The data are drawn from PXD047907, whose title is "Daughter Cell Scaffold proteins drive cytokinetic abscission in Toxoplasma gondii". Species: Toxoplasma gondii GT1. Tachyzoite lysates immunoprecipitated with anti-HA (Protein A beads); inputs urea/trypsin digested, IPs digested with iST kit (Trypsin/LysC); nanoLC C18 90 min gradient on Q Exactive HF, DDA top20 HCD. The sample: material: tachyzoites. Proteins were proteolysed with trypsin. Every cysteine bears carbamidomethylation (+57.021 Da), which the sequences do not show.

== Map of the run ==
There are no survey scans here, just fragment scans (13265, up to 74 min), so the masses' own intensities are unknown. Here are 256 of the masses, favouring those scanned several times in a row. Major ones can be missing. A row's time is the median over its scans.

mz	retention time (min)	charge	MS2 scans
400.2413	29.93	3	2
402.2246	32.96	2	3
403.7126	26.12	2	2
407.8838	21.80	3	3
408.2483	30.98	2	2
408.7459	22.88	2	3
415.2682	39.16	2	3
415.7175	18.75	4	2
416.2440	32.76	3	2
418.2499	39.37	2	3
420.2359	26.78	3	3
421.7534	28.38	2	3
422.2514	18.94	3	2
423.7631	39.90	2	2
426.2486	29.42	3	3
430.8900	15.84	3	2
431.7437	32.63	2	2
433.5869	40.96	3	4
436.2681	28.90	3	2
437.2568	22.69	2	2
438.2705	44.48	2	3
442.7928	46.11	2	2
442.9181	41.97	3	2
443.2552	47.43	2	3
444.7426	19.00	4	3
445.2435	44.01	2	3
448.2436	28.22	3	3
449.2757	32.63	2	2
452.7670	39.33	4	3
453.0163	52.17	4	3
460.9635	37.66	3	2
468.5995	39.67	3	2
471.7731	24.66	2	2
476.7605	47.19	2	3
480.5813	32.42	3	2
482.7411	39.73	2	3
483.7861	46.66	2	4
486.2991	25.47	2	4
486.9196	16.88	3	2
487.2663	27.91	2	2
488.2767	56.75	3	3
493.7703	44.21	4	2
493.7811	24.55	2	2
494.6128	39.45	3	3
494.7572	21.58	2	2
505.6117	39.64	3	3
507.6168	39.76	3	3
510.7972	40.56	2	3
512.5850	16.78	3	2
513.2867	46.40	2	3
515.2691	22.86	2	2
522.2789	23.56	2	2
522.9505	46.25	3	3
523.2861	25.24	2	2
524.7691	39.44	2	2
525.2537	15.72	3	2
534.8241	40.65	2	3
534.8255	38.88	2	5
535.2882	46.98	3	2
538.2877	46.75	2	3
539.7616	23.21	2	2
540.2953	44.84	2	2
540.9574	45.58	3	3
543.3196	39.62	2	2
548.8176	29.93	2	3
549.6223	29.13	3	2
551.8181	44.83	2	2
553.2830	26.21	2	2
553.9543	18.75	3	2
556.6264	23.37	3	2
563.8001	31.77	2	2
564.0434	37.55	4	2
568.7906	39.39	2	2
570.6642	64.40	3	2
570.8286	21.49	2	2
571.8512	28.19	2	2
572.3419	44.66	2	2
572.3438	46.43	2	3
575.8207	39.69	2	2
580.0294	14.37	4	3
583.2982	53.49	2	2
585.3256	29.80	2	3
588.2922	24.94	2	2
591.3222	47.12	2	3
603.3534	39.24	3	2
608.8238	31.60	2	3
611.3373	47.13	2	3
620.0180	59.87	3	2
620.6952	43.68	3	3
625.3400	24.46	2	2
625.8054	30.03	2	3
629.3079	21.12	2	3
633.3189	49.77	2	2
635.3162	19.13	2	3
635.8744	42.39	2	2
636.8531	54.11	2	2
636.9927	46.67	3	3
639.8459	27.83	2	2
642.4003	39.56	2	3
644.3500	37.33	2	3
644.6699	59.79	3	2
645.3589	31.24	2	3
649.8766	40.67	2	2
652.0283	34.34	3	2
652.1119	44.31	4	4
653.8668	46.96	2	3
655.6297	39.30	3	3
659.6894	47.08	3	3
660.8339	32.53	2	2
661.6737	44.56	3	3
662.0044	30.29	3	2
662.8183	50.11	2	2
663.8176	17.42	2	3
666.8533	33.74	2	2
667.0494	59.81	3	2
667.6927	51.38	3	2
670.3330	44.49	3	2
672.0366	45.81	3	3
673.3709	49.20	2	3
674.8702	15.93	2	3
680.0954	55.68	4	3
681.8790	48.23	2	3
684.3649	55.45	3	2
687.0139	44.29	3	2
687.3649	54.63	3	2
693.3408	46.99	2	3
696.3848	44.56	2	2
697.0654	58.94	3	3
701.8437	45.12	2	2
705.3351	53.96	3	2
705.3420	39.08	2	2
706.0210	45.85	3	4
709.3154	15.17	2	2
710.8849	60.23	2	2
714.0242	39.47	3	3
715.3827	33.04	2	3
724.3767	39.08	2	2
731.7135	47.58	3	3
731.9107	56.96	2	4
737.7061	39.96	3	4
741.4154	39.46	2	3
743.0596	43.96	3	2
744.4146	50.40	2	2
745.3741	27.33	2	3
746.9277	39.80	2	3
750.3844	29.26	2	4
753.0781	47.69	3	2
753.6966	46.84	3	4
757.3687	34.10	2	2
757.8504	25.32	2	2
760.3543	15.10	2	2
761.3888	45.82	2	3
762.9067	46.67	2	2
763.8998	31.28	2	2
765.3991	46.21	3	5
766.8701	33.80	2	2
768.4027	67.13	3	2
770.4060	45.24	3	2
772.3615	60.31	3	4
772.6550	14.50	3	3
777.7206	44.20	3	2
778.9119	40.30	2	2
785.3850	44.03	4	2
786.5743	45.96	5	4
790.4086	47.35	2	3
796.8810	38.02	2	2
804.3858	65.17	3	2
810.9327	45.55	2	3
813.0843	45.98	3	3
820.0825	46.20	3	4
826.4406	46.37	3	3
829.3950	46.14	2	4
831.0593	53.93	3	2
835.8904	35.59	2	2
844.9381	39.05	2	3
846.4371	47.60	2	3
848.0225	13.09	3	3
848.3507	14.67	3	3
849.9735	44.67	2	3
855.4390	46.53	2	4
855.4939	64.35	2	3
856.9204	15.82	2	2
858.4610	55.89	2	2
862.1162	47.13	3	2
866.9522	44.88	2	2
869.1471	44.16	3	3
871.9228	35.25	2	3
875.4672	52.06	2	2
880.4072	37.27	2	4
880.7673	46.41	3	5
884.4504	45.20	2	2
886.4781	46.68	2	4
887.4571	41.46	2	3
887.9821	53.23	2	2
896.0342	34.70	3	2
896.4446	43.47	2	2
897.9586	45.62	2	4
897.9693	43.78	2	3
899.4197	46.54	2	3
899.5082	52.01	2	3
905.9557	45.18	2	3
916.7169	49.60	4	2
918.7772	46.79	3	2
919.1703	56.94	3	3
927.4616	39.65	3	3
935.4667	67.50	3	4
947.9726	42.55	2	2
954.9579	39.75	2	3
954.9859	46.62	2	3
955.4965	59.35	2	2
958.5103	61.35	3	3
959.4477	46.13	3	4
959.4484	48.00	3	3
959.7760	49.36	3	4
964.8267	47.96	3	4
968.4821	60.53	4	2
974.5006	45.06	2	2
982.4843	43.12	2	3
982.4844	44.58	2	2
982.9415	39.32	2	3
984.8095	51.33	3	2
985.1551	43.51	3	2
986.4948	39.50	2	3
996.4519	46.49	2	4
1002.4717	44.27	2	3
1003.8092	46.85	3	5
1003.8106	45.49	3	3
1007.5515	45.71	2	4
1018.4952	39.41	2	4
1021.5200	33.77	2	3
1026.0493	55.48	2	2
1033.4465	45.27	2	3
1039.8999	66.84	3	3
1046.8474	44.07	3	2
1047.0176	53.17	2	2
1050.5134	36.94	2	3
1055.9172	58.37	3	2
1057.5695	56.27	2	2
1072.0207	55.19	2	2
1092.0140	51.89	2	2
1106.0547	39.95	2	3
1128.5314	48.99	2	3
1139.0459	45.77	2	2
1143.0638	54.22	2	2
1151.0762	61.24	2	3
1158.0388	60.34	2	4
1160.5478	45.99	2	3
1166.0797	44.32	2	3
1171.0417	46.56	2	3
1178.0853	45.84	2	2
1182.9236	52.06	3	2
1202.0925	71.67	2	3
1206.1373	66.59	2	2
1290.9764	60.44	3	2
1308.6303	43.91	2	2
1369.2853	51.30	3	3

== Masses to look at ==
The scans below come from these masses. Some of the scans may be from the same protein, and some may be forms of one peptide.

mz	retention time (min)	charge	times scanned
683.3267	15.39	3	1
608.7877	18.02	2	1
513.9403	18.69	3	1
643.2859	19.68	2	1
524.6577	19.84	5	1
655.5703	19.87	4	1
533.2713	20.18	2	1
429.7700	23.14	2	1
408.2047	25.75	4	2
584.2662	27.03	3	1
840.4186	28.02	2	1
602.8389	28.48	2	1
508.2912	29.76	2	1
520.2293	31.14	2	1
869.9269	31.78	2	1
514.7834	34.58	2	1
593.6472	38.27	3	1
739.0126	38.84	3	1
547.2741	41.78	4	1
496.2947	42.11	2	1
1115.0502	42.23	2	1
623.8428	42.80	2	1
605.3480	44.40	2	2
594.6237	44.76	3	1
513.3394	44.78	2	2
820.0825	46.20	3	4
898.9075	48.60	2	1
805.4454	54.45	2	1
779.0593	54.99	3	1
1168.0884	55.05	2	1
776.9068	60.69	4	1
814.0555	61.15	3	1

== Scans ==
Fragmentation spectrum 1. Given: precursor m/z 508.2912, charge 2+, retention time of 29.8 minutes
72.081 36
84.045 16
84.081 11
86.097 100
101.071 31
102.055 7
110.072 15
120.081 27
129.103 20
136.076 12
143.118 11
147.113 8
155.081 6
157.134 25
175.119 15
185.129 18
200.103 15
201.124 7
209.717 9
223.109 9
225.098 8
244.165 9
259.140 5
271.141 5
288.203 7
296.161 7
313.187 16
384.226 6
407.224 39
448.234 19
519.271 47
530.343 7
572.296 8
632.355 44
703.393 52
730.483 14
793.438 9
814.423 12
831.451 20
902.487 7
Peptide call: LAQALACLR (99%)
Annotation: 84.045 (immonium Q-NH3), 86.097 (immonium L/I), 101.071 (immonium Q), 157.134 (a2), 175.119 (y1), 185.129 (b2), 200.103 (internal AQ), 271.141 (internal AQA), 288.203 (y2), 296.161 (b3-NH3), 313.187 (b3), 384.226 (b4), 448.234 (y3), 519.271 (y4), 632.355 (y5), 703.393 (y6), 814.423 (y7-NH3), 831.451 (y7), 902.487 (y8)

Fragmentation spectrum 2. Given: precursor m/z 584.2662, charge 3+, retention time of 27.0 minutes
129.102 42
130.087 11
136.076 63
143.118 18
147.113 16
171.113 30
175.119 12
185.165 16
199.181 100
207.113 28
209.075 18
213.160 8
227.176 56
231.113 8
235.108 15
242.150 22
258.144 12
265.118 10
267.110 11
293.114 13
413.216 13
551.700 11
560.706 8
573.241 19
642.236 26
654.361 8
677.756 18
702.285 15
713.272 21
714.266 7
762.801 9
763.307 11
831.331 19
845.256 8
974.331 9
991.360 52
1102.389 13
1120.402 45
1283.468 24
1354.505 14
Peptide call: LLVAAYECEECHEK (99%)
Annotation: 129.102 (y1-H2O), 130.087 (y1-NH3), 136.076 (immonium Y), 143.118 (internal VA-CO), 147.113 (y1), 171.113 (internal VA), 185.165 (internal LV-CO), 199.181 (a2), 207.113 (y3²⁺), 213.160 (internal LV), 227.176 (b2), 235.108 (internal AY), 242.150 (internal VAA), 258.144 (y2-H2O), 265.118 (internal YE-CO), 267.110 (internal HE), 293.114 (internal YE), 413.216 (y3), 551.700 (y8-H2O²⁺), 560.706 (y8²⁺), 573.241 (y4), 642.236 (y9²⁺), 677.756 (y10²⁺), 702.285 (y5), 713.272 (y11²⁺), 762.801 (y12²⁺), 763.307 (y12²⁺ 13C), 831.331 (y6), 974.331 (y7-NH3), 991.360 (y7), 1102.389 (y8-H2O), 1120.402 (y8), 1283.468 (y9), 1354.505 (y10)

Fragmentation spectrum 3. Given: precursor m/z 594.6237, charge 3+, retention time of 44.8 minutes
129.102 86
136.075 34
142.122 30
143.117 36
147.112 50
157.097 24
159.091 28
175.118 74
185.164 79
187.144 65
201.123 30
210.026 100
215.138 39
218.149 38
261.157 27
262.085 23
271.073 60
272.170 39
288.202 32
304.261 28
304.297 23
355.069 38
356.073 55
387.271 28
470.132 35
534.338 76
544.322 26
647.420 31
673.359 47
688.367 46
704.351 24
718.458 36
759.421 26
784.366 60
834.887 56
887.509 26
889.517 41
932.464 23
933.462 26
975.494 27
Peptide call: LTCEDFEKAVEEIAK (99%)
Annotation: 129.102 (y1-H2O), 147.112 (y1), 187.144 (a2), 201.123 (y2-NH3), 215.138 (b2), 218.149 (y2), 704.351 (y12²⁺), 759.421 (y7), 784.366 (y13²⁺), 834.887 (y14²⁺), 887.509 (y8)

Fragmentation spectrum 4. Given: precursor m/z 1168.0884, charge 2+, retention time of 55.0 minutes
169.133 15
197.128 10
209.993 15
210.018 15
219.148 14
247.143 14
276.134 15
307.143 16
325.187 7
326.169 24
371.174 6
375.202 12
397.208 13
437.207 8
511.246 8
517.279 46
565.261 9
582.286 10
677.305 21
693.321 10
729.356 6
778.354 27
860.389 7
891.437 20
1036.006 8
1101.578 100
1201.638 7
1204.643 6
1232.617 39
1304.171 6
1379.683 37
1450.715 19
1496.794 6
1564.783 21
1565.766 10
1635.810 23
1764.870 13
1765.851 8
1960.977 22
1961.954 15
Peptide call: VFQPVEANAFMPLLTCPLCK (99%)
Annotation: 169.133 (internal PV-CO), 197.128 (internal PV), 219.148 (a2), 247.143 (b2), 276.134 (internal FQ), 307.143 (y2), 325.187 (internal QPV), 326.169 (internal PVE), 371.174 (internal CPL), 375.202 (b3), 397.208 (internal PVEA), 517.279 (y4), 582.286 (internal PVEANA), 677.305 (y5), 778.354 (y6), 891.437 (y7), 1036.006 (y18-H2O²⁺), 1101.578 (y9), 1232.617 (y10), 1379.683 (y11), 1450.715 (y12), 1564.783 (y13), 1635.810 (y14), 1764.870 (y15), 1960.977 (y17)

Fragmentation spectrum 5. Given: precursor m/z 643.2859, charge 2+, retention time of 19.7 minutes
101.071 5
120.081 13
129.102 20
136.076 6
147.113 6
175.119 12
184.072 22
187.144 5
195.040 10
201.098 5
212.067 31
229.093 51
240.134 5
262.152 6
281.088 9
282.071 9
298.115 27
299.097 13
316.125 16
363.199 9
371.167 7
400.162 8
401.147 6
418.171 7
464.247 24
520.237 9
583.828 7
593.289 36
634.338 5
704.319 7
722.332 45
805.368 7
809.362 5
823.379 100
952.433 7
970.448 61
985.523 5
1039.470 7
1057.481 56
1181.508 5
Peptide call: NNSFTEETTSR (99%)
Annotation: 120.081 (immonium F), 175.119 (y1), 201.098 (a2), 212.067 (b2-NH3), 229.093 (b2), 262.152 (y2), 298.115 (b3-H2O), 299.097 (b3-NH3), 316.125 (b3), 363.199 (y3), 464.247 (y4), 520.237 (y9-H2O²⁺), 593.289 (y5), 704.319 (y6-H2O), 722.332 (y6), 805.368 (y7-H2O), 823.379 (y7), 952.433 (y8-H2O), 970.448 (y8), 1039.470 (y9-H2O), 1057.481 (y9)

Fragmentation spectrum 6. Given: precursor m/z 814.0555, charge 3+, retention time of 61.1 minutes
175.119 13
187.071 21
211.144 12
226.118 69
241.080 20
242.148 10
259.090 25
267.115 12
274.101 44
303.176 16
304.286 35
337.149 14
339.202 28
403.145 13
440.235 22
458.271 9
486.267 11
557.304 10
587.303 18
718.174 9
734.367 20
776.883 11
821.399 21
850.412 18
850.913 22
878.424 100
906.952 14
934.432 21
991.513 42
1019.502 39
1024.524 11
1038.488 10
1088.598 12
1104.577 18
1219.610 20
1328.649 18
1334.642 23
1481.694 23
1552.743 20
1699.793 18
Peptide call: SGEEPQIFAFDDLLGSFFHQR (99%)
Annotation: 175.119 (y1), 187.071 (internal GE), 226.118 (internal PQ), 241.080 (internal EE-H2O), 242.148 (internal QI), 259.090 (internal EE), 274.101 (b3), 303.176 (y2), 339.202 (internal PQI), 403.145 (b4), 440.235 (y3), 486.267 (internal PQIF), 557.304 (internal PQIFA), 587.303 (y4), 734.367 (y5), 776.883 (y13²⁺), 821.399 (y6), 850.412 (y14²⁺), 850.913 (y14²⁺ 13C), 878.424 (y7), 906.952 (y15²⁺), 991.513 (y8), 1019.502 (y17²⁺), 1104.577 (y9), 1219.610 (y10), 1334.642 (y11), 1481.694 (y12), 1552.743 (y13), 1699.793 (y14)

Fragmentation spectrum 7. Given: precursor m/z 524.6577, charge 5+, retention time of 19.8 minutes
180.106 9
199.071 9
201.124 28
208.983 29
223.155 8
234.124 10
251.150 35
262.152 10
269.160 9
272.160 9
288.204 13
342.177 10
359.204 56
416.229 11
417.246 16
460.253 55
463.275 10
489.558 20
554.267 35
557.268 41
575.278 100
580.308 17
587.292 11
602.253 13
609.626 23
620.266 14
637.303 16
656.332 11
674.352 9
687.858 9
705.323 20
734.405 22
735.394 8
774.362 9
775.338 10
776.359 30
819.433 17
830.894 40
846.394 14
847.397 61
Peptide call: LHDDKSTFTGVHAHGGPSTVDTPSR (90%)
Annotation: 180.106 (y3²⁺), 201.124 (internal TV), 223.155 (a2), 251.150 (b2), 262.152 (y2), 342.177 (y3-NH3), 359.204 (y3), 460.253 (y4), 554.267 (b16³⁺), 557.268 (y5-H2O), 575.278 (y5), 656.332 (y6-H2O), 674.352 (y6), 830.894 (b16²⁺)

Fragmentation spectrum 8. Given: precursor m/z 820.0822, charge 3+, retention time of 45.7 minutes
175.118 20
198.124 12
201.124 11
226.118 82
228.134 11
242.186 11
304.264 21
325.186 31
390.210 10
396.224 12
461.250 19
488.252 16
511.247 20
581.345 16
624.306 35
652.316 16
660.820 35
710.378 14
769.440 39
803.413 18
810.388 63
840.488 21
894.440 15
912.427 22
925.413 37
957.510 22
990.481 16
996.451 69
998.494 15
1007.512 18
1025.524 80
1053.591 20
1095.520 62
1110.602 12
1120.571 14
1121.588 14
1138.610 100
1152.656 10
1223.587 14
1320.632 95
Peptide call: KGNPALEDSLIPQVADWYANTR (99%)
Annotation: 175.118 (y1), 201.124 (internal SL), 226.118 (b5-NH3²⁺), 228.134 (internal QV), 325.186 (internal PQV), 390.210 (y3), 396.224 (internal NPAL), 461.250 (y4), 511.247 (internal PQVAD), 581.345 (b6), 624.306 (y5), 660.820 (y11²⁺), 710.378 (b7), 810.388 (y6), 894.440 (b9-H2O), 925.413 (y7), 996.451 (y8), 1007.512 (b10-H2O), 1025.524 (b10), 1095.520 (y9), 1121.588 (b11-NH3), 1138.610 (b11), 1223.587 (y10), 1320.632 (y11)

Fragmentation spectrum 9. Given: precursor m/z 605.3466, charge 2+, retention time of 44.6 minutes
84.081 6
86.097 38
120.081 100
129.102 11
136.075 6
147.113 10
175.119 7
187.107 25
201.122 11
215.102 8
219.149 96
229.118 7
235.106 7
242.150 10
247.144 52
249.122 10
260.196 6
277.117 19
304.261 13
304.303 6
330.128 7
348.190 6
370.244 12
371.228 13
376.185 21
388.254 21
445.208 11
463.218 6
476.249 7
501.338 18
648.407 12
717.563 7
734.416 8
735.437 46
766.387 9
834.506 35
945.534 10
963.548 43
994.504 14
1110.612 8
Peptide call: VFEVSFIQLK (99%)
Annotation: 84.081 (immonium K-NH3), 86.097 (immonium L/I), 120.081 (immonium F), 129.102 (y1-H2O), 147.113 (y1), 187.107 (internal VS), 201.122 (internal EV-CO), 219.149 (a2), 229.118 (internal EV), 235.106 (internal SF), 242.150 (internal IQ), 247.144 (b2), 249.122 (internal FE-CO), 260.196 (y2), 277.117 (internal FE), 348.190 (a3), 370.244 (y3-H2O), 371.228 (y3-NH3), 376.185 (b3), 388.254 (y3), 463.218 (internal FEVS), 476.249 (internal SFIQ), 501.338 (y4), 648.407 (y5), 735.437 (y6), 834.506 (y7), 945.534 (y8-H2O), 963.548 (y8), 1110.612 (y9)

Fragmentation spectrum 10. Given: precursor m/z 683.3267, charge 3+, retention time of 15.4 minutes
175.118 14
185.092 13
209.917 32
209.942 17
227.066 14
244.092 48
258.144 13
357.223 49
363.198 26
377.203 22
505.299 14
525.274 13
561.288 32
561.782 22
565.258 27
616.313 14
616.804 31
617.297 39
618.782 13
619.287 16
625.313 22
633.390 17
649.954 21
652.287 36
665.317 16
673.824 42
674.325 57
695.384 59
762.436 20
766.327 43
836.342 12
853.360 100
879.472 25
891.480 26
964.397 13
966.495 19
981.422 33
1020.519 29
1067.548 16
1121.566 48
Peptide call: SLRPGPSPSSTQSNSSDTSR (99%)
Annotation: 175.118 (y1), 185.092 (internal PS), 357.223 (b3), 363.198 (y3), 525.274 (b11-H2O²⁺), 565.258 (y5), 652.287 (y6), 695.384 (b7), 766.327 (y7), 836.342 (y8-NH3), 853.360 (y8), 879.472 (b9), 964.397 (y9-NH3), 966.495 (b10), 981.422 (y9), 1067.548 (b11)

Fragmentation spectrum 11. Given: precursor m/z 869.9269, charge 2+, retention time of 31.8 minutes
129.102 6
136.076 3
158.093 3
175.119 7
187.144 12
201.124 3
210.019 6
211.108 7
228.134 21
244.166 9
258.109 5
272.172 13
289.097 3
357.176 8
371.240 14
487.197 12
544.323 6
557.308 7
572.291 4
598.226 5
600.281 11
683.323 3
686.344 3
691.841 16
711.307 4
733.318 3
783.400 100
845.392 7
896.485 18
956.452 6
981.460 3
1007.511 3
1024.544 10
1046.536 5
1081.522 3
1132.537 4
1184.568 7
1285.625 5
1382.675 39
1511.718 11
Peptide call: VQEPTCQIPEADVPR (99%)
Annotation: 158.093 (y1-NH3), 175.119 (y1), 211.108 (b2-NH3), 228.134 (b2), 258.109 (internal QE), 272.172 (y2), 289.097 (internal CQ), 357.176 (b3), 371.240 (y3), 487.197 (internal PTCQ), 557.308 (y5), 600.281 (internal PTCQI), 683.323 (y12-NH3²⁺), 686.344 (y6), 691.841 (y12²⁺), 783.400 (y7), 896.485 (y8), 956.452 (b8), 1007.511 (y9-NH3), 1024.544 (y9), 1184.568 (y10), 1285.625 (y11), 1382.675 (y12), 1511.718 (y13)

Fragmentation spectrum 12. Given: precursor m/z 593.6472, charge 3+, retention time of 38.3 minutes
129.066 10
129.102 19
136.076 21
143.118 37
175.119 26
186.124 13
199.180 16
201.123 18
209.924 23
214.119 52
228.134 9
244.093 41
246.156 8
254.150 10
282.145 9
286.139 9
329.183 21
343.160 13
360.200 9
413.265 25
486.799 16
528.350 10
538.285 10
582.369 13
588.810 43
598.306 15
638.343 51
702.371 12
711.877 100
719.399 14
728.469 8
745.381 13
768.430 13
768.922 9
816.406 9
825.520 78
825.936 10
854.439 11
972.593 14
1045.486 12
Peptide call: AGDIFVTLNEPSGFRR (99%)
Annotation: 129.066 (b2), 175.119 (y1), 201.123 (internal VT), 228.134 (internal LN), 244.093 (b3), 286.139 (internal GDI), 329.183 (internal TLN), 360.200 (y6²⁺), 538.285 (y9²⁺), 588.810 (y10²⁺), 638.343 (y11²⁺), 702.371 (y6-NH3), 711.877 (y12²⁺), 719.399 (y6), 825.936 (y14²⁺), 854.439 (y15²⁺)

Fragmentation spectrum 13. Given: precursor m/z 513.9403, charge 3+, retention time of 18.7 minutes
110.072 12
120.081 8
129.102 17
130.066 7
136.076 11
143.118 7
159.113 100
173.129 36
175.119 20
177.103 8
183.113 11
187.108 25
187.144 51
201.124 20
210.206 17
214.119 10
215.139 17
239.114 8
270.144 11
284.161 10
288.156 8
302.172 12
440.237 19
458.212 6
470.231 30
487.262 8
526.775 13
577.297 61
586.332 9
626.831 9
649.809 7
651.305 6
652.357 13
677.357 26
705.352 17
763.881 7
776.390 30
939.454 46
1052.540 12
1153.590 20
Peptide call: SVTVTIYAQHHQR (99%)
Annotation: 110.072 (immonium H), 136.076 (immonium Y), 159.113 (a2), 173.129 (internal VT-CO), 175.119 (y1), 183.113 (internal VT-H2O), 187.108 (b2), 187.144 (internal TI-CO), 201.124 (internal VT), 215.139 (internal TI), 270.144 (b3-H2O), 284.161 (internal TVT-H2O), 288.156 (b3), 302.172 (internal TVT), 440.237 (y3), 470.231 (y7²⁺), 526.775 (y8²⁺), 577.297 (y4), 626.831 (y10²⁺), 677.357 (y11²⁺), 705.352 (y5), 776.390 (y6), 939.454 (y7), 1052.540 (y8), 1153.590 (y9)

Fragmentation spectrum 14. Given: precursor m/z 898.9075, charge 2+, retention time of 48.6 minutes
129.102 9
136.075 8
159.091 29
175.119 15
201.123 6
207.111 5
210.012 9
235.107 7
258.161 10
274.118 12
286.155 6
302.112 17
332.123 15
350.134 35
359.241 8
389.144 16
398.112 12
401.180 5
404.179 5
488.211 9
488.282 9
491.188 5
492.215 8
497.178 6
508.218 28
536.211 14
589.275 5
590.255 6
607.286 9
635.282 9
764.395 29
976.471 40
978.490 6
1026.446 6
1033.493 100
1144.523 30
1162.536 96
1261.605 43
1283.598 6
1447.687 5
Peptide call: FSDWVEGPDFEEALR (99%)
Annotation: 159.091 (immonium W), 175.119 (y1), 207.111 (a2), 235.107 (b2), 258.161 (internal WV-CO), 274.118 (internal DW-CO), 286.155 (internal WV), 302.112 (internal DW), 332.123 (b3-H2O), 350.134 (b3), 359.241 (y3), 389.144 (internal SDW), 401.180 (internal DWV), 488.211 (internal SDWV), 488.282 (y4), 508.218 (a4), 536.211 (b4), 607.286 (a5), 635.282 (b5), 764.395 (y6), 976.471 (y8), 1033.493 (y9), 1144.523 (y10-H2O), 1162.536 (y10), 1261.605 (y11), 1447.687 (y12)

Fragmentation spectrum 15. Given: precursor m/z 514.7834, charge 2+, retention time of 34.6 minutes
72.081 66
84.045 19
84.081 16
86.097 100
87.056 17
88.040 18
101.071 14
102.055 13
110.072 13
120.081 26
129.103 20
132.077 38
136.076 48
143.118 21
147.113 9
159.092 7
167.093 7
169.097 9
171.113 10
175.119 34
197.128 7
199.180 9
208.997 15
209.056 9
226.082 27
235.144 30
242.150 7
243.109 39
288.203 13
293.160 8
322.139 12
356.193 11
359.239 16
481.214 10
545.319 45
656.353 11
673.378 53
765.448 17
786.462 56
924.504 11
Peptide call: NQLQWALR (99%)
Annotation: 84.045 (immonium Q-NH3), 86.097 (immonium L/I), 87.056 (a1), 101.071 (immonium Q), 159.092 (immonium W), 175.119 (y1), 226.082 (b2-NH3), 242.150 (internal QL), 243.109 (b2), 288.203 (y2), 356.193 (b3), 359.239 (y3), 545.319 (y4), 656.353 (y5-NH3), 673.378 (y5), 786.462 (y6)

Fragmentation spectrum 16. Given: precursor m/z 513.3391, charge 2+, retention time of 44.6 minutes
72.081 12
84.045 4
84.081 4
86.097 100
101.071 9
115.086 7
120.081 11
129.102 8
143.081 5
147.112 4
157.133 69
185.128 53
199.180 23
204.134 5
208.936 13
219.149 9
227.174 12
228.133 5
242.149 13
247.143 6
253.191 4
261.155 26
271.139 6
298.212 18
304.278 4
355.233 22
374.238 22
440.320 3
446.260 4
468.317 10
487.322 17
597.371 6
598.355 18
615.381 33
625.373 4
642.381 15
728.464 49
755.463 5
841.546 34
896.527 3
Peptide call: ALLLQLIGGK (99%)
Annotation: 84.045 (immonium Q-NH3), 84.081 (immonium K-NH3), 86.097 (immonium L/I), 101.071 (immonium Q), 129.102 (y1-H2O), 147.112 (y1), 157.133 (a2), 185.128 (b2), 199.180 (internal LL-CO), 204.134 (y2), 227.174 (internal LL), 228.133 (internal IGG), 242.149 (internal LQ), 261.155 (y3), 298.212 (b3), 355.233 (internal LLQ), 374.238 (y4), 468.317 (internal LLLQ), 487.322 (y5), 598.355 (y6-NH3), 615.381 (y6), 728.464 (y7), 841.546 (y8)

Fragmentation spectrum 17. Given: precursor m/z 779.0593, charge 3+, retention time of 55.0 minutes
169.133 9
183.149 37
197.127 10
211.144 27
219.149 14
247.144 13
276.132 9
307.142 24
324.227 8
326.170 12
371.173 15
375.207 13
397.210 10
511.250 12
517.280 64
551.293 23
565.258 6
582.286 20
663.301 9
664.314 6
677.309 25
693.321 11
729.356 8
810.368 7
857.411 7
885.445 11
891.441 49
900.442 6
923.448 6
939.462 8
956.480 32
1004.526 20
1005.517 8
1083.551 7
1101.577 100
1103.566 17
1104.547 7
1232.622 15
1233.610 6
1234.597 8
The same neutral mass as scan 4, in a different charge state and at about the same time. Shared peaks include that scan's b2, y2, y4, y5, y7, y9 and y10.
Peptide call: VFQPVEANAFMPLLTCPLCK (99%)
Annotation: 169.133 (internal PV-CO), 183.149 (internal PL-CO), 197.127 (internal PV), 211.144 (internal PL), 219.149 (a2), 247.144 (b2), 276.132 (internal FQ), 307.142 (y2), 324.227 (internal PLL), 326.170 (internal PVE), 371.173 (internal CPL), 397.210 (internal PVEA), 511.250 (internal PVEAN), 517.280 (y4), 551.293 (y9²⁺), 582.286 (internal PVEANA), 677.309 (y5), 885.445 (b8), 891.441 (y7), 923.448 (y16-H2O²⁺), 939.462 (b9-NH3), 956.480 (b9), 1004.526 (y8), 1101.577 (y9), 1232.622 (y10), 1234.597 (b11)

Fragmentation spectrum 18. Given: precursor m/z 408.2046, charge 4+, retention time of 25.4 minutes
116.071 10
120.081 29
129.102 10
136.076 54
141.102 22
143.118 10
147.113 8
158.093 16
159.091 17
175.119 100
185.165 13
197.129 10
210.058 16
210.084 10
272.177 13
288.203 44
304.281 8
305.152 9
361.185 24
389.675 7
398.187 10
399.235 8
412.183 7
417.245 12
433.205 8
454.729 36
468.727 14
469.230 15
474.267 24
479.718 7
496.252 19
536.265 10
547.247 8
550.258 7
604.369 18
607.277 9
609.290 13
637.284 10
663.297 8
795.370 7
Peptide call: no reliable match

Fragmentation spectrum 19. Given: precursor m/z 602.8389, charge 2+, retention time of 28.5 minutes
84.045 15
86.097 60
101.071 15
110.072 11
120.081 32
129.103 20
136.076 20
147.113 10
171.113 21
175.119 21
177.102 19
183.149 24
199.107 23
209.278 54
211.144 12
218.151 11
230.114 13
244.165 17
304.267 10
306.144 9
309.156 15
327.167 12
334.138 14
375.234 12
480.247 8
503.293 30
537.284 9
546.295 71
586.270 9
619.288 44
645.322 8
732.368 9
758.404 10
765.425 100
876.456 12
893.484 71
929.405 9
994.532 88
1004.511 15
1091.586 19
Peptide call: LPTQYVQTVR (99%)
Annotation: 84.045 (immonium Q-NH3), 86.097 (immonium L/I), 101.071 (immonium Q), 136.076 (immonium Y), 171.113 (internal PT-CO), 175.119 (y1), 183.149 (a2), 199.107 (internal PT), 211.144 (b2), 230.114 (internal TQ), 309.156 (internal PTQ-H2O), 327.167 (internal PTQ), 375.234 (y3), 503.293 (y4), 546.295 (y9²⁺), 765.425 (y6), 876.456 (y7-NH3), 893.484 (y7), 994.532 (y8), 1091.586 (y9)

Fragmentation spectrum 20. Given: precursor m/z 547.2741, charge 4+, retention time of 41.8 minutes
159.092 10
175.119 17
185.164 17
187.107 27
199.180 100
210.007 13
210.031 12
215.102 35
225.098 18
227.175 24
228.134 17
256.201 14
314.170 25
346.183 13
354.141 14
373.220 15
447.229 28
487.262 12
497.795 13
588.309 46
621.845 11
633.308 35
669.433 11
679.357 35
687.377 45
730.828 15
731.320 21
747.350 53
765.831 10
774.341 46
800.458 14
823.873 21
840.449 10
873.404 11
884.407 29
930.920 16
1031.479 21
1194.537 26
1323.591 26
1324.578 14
Peptide call: LIVDVVSHEYFHNWTGNR (99%)
Annotation: 159.092 (immonium W), 175.119 (y1), 187.107 (internal VS), 199.180 (a2), 215.102 (internal VD), 225.098 (internal SH), 227.175 (b2), 314.170 (internal VDV), 346.183 (y3), 354.141 (internal SHE), 447.229 (y4), 633.308 (y5), 730.828 (y11²⁺), 747.350 (y6), 765.831 (y12-NH3²⁺), 774.341 (y12²⁺), 823.873 (y13²⁺), 873.404 (y14²⁺), 884.407 (y7), 930.920 (y15²⁺), 1031.479 (y8), 1194.537 (y9), 1323.591 (y10)
Likely co-fragmented peptide: VQIVGDDLLVTNPTR (3+), giving 228.134 (b2), 373.220 (y3), 487.262 (y4), 588.309 (y5), 687.377 (y6), 800.458 (y7), 840.449 (b8)

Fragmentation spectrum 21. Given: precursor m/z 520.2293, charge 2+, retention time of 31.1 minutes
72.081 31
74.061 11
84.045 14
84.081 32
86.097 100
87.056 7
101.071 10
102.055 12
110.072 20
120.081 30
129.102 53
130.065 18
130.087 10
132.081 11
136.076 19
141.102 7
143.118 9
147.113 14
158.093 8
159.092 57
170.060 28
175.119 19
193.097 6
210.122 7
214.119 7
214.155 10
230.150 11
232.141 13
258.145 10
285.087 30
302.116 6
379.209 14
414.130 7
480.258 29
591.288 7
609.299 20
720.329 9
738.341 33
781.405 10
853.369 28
Peptide call: WDEETFGR (99%)
Annotation: 74.061 (immonium T), 84.045 (immonium E-H2O), 102.055 (immonium E), 120.081 (immonium F), 158.093 (y1-NH3), 159.092 (immonium W), 175.119 (y1), 232.141 (y2), 302.116 (b2), 379.209 (y3), 480.258 (y4), 591.288 (y5-H2O), 609.299 (y5), 720.329 (y6-H2O), 738.341 (y6), 853.369 (y7)

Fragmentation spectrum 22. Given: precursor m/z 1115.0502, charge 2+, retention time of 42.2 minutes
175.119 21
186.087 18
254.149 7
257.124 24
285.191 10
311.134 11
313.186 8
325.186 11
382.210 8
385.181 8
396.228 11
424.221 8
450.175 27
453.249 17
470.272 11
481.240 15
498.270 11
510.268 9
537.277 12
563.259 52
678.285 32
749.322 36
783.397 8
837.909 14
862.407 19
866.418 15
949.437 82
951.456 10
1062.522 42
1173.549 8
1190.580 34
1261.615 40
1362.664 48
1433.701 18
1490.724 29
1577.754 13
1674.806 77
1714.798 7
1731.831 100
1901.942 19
Peptide call: GQAAGLGPSGATAQISLADICDR (99%)
Annotation: 175.119 (y1), 186.087 (b2), 257.124 (b3), 311.134 (b4-NH3), 313.186 (internal AQI), 325.186 (internal GLGP), 385.181 (b5), 450.175 (y3), 470.272 (a6), 481.240 (b6-NH3), 498.270 (b6), 537.277 (b7-H2O), 563.259 (y4), 678.285 (y5), 749.322 (y6), 837.909 (y16²⁺), 862.407 (y7), 866.418 (y17²⁺), 949.437 (y8), 1062.522 (y9), 1173.549 (y10-NH3), 1190.580 (y10), 1261.615 (y11), 1362.664 (y12), 1433.701 (y13), 1490.724 (y14), 1577.754 (y15), 1674.806 (y16), 1714.798 (y17-NH3), 1731.831 (y17), 1901.942 (y19)

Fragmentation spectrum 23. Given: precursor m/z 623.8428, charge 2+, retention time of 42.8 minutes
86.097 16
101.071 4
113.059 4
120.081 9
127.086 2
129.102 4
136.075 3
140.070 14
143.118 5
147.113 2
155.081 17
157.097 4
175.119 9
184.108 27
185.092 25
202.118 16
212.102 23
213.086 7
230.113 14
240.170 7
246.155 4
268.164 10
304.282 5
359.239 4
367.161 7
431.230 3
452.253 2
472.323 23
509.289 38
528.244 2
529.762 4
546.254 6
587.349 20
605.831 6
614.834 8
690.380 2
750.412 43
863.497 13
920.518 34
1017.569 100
Peptide call: QTPGLYDLLAR (99%)
Annotation: 86.097 (immonium L/I), 101.071 (a1), 127.086 (internal PG-CO), 136.075 (immonium Y), 155.081 (internal PG), 175.119 (y1), 202.118 (a2), 212.102 (b2-H2O), 213.086 (b2-NH3), 230.113 (b2), 246.155 (y2), 268.164 (internal PGL), 359.239 (y3), 367.161 (b4-NH3), 431.230 (internal PGLY), 452.253 (y8-NH3²⁺), 472.323 (y4), 509.289 (y9²⁺), 546.254 (internal PGLYD), 587.349 (y5), 614.834 (p-H2O²⁺), 750.412 (y6), 863.497 (y7), 920.518 (y8), 1017.569 (y9)

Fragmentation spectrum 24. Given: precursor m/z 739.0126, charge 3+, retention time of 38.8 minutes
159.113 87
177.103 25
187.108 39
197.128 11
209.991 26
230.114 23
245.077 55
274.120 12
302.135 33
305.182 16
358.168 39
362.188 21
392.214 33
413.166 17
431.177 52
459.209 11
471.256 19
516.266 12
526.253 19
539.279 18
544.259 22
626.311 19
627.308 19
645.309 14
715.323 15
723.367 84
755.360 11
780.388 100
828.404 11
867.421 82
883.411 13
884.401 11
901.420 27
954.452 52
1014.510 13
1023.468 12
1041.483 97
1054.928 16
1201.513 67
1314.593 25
Peptide call: SVDEITQQLCSSSGPSFSGTK (99%)
Annotation: 159.113 (a2), 187.108 (b2), 230.114 (internal TQ), 245.077 (internal DE), 274.120 (internal LC), 302.135 (b3), 305.182 (y3), 362.188 (y7²⁺), 392.214 (y4), 413.166 (b4-H2O), 431.177 (b4), 459.209 (internal DEIT), 471.256 (internal ITQQ), 516.266 (a5), 526.253 (b5-H2O), 539.279 (y5), 544.259 (b5), 626.311 (y6), 645.309 (b6), 723.367 (y7), 755.360 (b7-H2O), 780.388 (y8), 867.421 (y9), 883.411 (b8-H2O), 884.401 (b8-NH3), 901.420 (b8), 954.452 (y10), 1014.510 (b9), 1023.468 (y11-H2O), 1041.483 (y11), 1201.513 (y12), 1314.593 (y13)

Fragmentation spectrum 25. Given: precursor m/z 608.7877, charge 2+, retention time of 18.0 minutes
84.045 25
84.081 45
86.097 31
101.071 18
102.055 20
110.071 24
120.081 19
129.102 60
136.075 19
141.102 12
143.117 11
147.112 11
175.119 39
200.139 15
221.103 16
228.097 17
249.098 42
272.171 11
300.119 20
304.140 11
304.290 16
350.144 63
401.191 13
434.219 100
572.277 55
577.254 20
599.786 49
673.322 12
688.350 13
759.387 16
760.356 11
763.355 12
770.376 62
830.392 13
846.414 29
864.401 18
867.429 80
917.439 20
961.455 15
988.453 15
Peptide call: [-17.0265]-QHTPPTPGQDR (99%)
Annotation: 84.045 (a1), 101.071 (immonium Q), 110.071 (immonium H), 175.119 (y1), 221.103 (a2), 249.098 (b2), 350.144 (b3), 434.219 (y8²⁺), 572.277 (y5), 599.786 (p-H2O²⁺), 673.322 (y6), 770.376 (y7), 867.429 (y8)

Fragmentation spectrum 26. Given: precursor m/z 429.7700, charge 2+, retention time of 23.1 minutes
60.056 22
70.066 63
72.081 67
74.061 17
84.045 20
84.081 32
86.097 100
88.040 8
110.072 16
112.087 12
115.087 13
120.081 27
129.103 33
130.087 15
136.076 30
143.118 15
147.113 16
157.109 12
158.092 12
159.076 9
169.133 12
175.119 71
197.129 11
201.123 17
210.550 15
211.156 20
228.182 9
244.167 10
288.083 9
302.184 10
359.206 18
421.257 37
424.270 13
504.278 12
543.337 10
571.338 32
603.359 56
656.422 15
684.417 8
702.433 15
Peptide call: RVPAFLR (99%)
Annotation: 70.066 (immonium P), 72.081 (immonium V), 86.097 (immonium L/I), 112.087 (immonium R-NH3), 120.081 (immonium F), 157.109 (y1-H2O), 158.092 (y1-NH3), 169.133 (internal VP-CO), 175.119 (y1), 197.129 (internal VP), 228.182 (a2), 302.184 (y5²⁺), 421.257 (p-NH3²⁺), 424.270 (b4), 543.337 (a5), 571.338 (b5), 603.359 (y5), 656.422 (a6), 684.417 (b6), 702.433 (y6)

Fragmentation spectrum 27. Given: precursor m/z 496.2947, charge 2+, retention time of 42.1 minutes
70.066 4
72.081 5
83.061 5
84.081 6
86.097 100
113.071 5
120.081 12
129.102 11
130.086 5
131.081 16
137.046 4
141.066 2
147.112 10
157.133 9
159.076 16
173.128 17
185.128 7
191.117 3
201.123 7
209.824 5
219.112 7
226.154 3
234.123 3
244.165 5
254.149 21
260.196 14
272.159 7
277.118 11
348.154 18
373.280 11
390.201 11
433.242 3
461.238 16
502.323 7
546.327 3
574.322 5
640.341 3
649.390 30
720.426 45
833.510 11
Peptide call: ASLAFEILK (99%)
Annotation: 84.081 (immonium K-NH3), 86.097 (immonium L/I), 120.081 (immonium F), 129.102 (y1-H2O), 130.086 (y1-NH3), 131.081 (a2), 141.066 (b2-H2O), 147.112 (y1), 157.133 (internal LA-CO), 159.076 (b2), 173.128 (internal SL-CO), 185.128 (internal LA), 191.117 (internal AF-CO), 201.123 (internal SL), 219.112 (internal AF), 244.165 (a3), 254.149 (b3-H2O), 260.196 (y2), 272.159 (b3), 277.118 (internal FE), 348.154 (internal AFE), 373.280 (y3), 390.201 (internal FEI), 461.238 (internal LAFE), 502.323 (y4), 649.390 (y5), 720.426 (y6), 833.510 (y7)

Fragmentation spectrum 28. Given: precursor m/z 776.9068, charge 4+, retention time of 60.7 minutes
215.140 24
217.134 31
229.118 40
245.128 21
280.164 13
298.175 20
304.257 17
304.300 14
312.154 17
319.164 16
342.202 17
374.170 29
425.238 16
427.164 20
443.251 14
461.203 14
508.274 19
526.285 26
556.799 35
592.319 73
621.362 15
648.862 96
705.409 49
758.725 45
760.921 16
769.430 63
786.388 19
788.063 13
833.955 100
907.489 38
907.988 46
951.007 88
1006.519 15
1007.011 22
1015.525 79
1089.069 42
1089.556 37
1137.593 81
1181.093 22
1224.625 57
Peptide call: LDLTTISSPFESFEQLLAGIRPHTFER (99%)
Annotation: 215.140 (internal LT), 217.134 (internal PF-CO), 229.118 (b2), 245.128 (internal PF), 342.202 (b3), 374.170 (internal PFE), 425.238 (b4-H2O), 443.251 (b4), 461.203 (internal SPFE), 526.285 (b5-H2O), 556.799 (y9²⁺), 592.319 (y10²⁺), 648.862 (y11²⁺), 705.409 (y12²⁺), 758.725 (y19³⁺), 760.921 (y13-NH3²⁺), 769.430 (y13²⁺), 786.388 (y6), 833.955 (y14²⁺), 907.489 (y15²⁺), 907.988 (y15²⁺ 13C), 951.007 (y16²⁺), 1006.519 (y17-H2O²⁺), 1007.011 (y17-NH3²⁺), 1015.525 (y17²⁺), 1089.069 (y18²⁺), 1137.593 (y19²⁺), 1181.093 (y20²⁺), 1224.625 (y21²⁺)

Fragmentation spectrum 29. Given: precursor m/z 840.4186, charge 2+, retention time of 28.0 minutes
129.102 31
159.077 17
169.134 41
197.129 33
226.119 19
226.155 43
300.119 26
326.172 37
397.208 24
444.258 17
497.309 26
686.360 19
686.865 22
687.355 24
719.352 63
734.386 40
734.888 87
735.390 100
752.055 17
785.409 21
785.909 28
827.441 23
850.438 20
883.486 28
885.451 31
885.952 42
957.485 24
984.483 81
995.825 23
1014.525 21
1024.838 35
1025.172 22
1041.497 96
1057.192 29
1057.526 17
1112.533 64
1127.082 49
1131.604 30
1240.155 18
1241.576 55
Peptide call: LEPVEAGPEAENPATR (90%)
Annotation: 226.119 (internal AGP), 326.172 (internal EPV), 397.208 (internal PVEA), 444.258 (y4), 719.352 (y14²⁺), 984.483 (y9), 1041.497 (y10), 1112.533 (y11), 1241.576 (y12)

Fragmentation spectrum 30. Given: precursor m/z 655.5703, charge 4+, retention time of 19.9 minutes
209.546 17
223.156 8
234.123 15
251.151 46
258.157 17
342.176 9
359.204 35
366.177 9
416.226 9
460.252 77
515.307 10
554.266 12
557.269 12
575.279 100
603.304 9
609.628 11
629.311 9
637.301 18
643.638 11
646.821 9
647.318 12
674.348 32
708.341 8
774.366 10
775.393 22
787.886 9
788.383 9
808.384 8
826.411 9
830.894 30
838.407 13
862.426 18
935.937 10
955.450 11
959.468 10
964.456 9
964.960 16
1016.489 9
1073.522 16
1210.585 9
Same neutral mass as scan 7, in a different charge state and at about the same time. The peaks in common include scan 7's b2, b16²⁺, b16³⁺, y3, y4, y5 and y6.
Peptide call: LHDDKSTFTGVHAHGGPSTVDTPSR (99%)
Annotation: 223.156 (a2), 251.151 (b2), 342.176 (y3-NH3), 359.204 (y3), 366.177 (b3), 460.252 (y4), 554.266 (b16³⁺), 557.269 (y5-H2O), 575.279 (y5), 674.348 (y6), 775.393 (y7), 787.886 (y16²⁺), 788.383 (y16²⁺ 13C), 830.894 (b16²⁺), 838.407 (y17²⁺), 862.426 (y8), 964.456 (b19-H2O²⁺), 964.960 (b19-H2O²⁺ 13C), 1073.522 (y11), 1210.585 (y12)

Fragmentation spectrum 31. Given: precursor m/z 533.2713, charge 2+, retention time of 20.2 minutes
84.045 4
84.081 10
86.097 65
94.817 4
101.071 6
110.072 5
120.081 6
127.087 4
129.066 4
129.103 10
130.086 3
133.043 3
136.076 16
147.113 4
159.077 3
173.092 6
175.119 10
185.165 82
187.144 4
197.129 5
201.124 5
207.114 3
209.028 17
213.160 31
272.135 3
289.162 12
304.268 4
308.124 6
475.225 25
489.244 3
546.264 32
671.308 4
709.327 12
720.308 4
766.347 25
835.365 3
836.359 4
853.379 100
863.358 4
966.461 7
Peptide call: VLSGYAGENR (99%)
Annotation: 84.045 (immonium E-H2O), 86.097 (immonium L/I), 101.071 (internal AG-CO), 129.066 (internal AG), 136.076 (immonium Y), 175.119 (y1), 185.165 (a2), 201.124 (internal LS), 213.160 (b2), 272.135 (y2-NH3), 289.162 (y2), 308.124 (internal SGY), 475.225 (y4), 546.264 (y5), 709.327 (y6), 766.347 (y7), 835.365 (y8-H2O), 836.359 (y8-NH3), 853.379 (y8), 966.461 (y9)

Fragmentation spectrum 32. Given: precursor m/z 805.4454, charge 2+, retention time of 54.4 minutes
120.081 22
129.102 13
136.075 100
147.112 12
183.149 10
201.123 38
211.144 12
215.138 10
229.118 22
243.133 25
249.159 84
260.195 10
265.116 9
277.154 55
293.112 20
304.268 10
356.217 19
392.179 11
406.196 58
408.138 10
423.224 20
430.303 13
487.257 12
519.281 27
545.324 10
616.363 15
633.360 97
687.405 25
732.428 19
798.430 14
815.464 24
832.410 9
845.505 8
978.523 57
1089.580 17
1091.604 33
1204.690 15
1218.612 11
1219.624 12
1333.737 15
Peptide call: YIELLYQAADAVLK (99%)
Annotation: 129.102 (y1-H2O), 136.075 (immonium Y), 147.112 (y1), 215.138 (internal IE-CO), 243.133 (internal IE), 249.159 (a2), 260.195 (y2), 277.154 (b2), 356.217 (internal IEL), 406.196 (b3), 430.303 (y4), 519.281 (b4), 545.324 (y5), 616.363 (y6), 687.405 (y7), 798.430 (y8-NH3), 815.464 (y8), 978.523 (y9), 1091.604 (y10), 1204.690 (y11), 1333.737 (y12)

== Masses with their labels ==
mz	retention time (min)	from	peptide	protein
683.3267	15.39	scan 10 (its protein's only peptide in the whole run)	SLRPGPSPSSTQSNSSDTSR	Smg-4/UPF3 family protein (S7UM29) (rests on one peptide)
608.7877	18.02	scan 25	[-17.0265]-QHTPPTPGQDR	Putative aminopeptidase n (S7UWT6)
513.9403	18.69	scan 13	SVTVTIYAQHHQR	Putative aminopeptidase n (S7UWT6)
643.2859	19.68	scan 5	NNSFTEETTSR	Putative aminopeptidase n (S7UWT6)
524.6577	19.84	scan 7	LHDDKSTFTGVHAHGGPSTVDTPSR	p25-alpha family protein (A0A125YYS4)
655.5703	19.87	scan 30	LHDDKSTFTGVHAHGGPSTVDTPSR	p25-alpha family protein (A0A125YYS4)
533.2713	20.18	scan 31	VLSGYAGENR	Putative aminopeptidase n (S7UWT6)
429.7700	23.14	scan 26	RVPAFLR	DNA helicase (S7UQY5)
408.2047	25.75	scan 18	unknown	-
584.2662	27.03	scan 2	LLVAAYECEECHEK	DNA helicase (S7UQY5)
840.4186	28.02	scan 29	LEPVEAGPEAENPATR	Uncharacterized protein (S7V1J5)
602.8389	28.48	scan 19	LPTQYVQTVR	Putative aminopeptidase n (S7UWT6)
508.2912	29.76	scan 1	LAQALACLR	DNA helicase (S7UQY5)
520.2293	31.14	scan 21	WDEETFGR	Putative aminopeptidase n (S7UWT6)
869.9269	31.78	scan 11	VQEPTCQIPEADVPR	DNA helicase (S7UQY5)
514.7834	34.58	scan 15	NQLQWALR	Putative aminopeptidase n (S7UWT6)
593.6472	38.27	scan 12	AGDIFVTLNEPSGFRR	Putative aminopeptidase n (S7UWT6)
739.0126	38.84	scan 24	SVDEITQQLCSSSGPSFSGTK	p25-alpha family protein (A0A125YYS4)
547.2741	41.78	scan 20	LIVDVVSHEYFHNWTGNR	Putative aminopeptidase n (S7UWT6)
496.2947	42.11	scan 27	ASLAFEILK	DNA helicase (S7UQY5)
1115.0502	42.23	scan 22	GQAAGLGPSGATAQISLADICDR	p25-alpha family protein (A0A125YYS4)
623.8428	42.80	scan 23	QTPGLYDLLAR	DNA helicase (S7UQY5)
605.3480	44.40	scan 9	VFEVSFIQLK	DNA helicase (S7UQY5)
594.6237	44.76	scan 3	LTCEDFEKAVEEIAK	p25-alpha family protein (A0A125YYS4)
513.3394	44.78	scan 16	ALLLQLIGGK	DNA helicase (S7UQY5)
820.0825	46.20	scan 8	KGNPALEDSLIPQVADWYANTR	DNA helicase (S7UQY5)
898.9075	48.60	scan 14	FSDWVEGPDFEEALR	DNA helicase (S7UQY5)
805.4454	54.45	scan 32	YIELLYQAADAVLK	DNA helicase (S7UQY5)
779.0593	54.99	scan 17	VFQPVEANAFMPLLTCPLCK	DNA helicase (S7UQY5)
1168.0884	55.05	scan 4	VFQPVEANAFMPLLTCPLCK	DNA helicase (S7UQY5)
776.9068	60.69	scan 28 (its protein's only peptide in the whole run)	LDLTTISSPFESFEQLLAGIRPHTFER	Uncharacterized protein (S7UI57) (rests on one peptide)
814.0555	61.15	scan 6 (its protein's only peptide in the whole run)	SGEEPQIFAFDDLLGSFFHQR	Uncharacterized protein (S7W9M4) (rests on one peptide)

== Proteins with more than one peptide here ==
- Scans 1, 2, 4, 8, 9, 11, 14, 16, 17, 23, 26, 27 and 32: 12 peptides of DNA helicase (TGGT1_237220, S7UQY5). These scans cover residues 142-155, 211-217, 263-296, 322-336, 383-392, 415-425, 440-449, 684-705, 733-756 and 780-788 of its 865 residues.
- Scans 3, 7, 22, 24 and 30: 4 peptides of p25-alpha family protein (TGGT1_229930, A0A125YYS4). These scans cover residues 56-70, 75-95 and 101-148 of its 163 residues.
- Scans 5, 12, 13, 15, 19, 20, 21, 25 and 31: 9 peptides of Putative aminopeptidase n (TGGT1_224460, S7UWT6). These scans cover residues 192-207, 241-250, 287-307, 315-322, 369-386, 406-416, 547-557 and 681-690 of its 970 residues.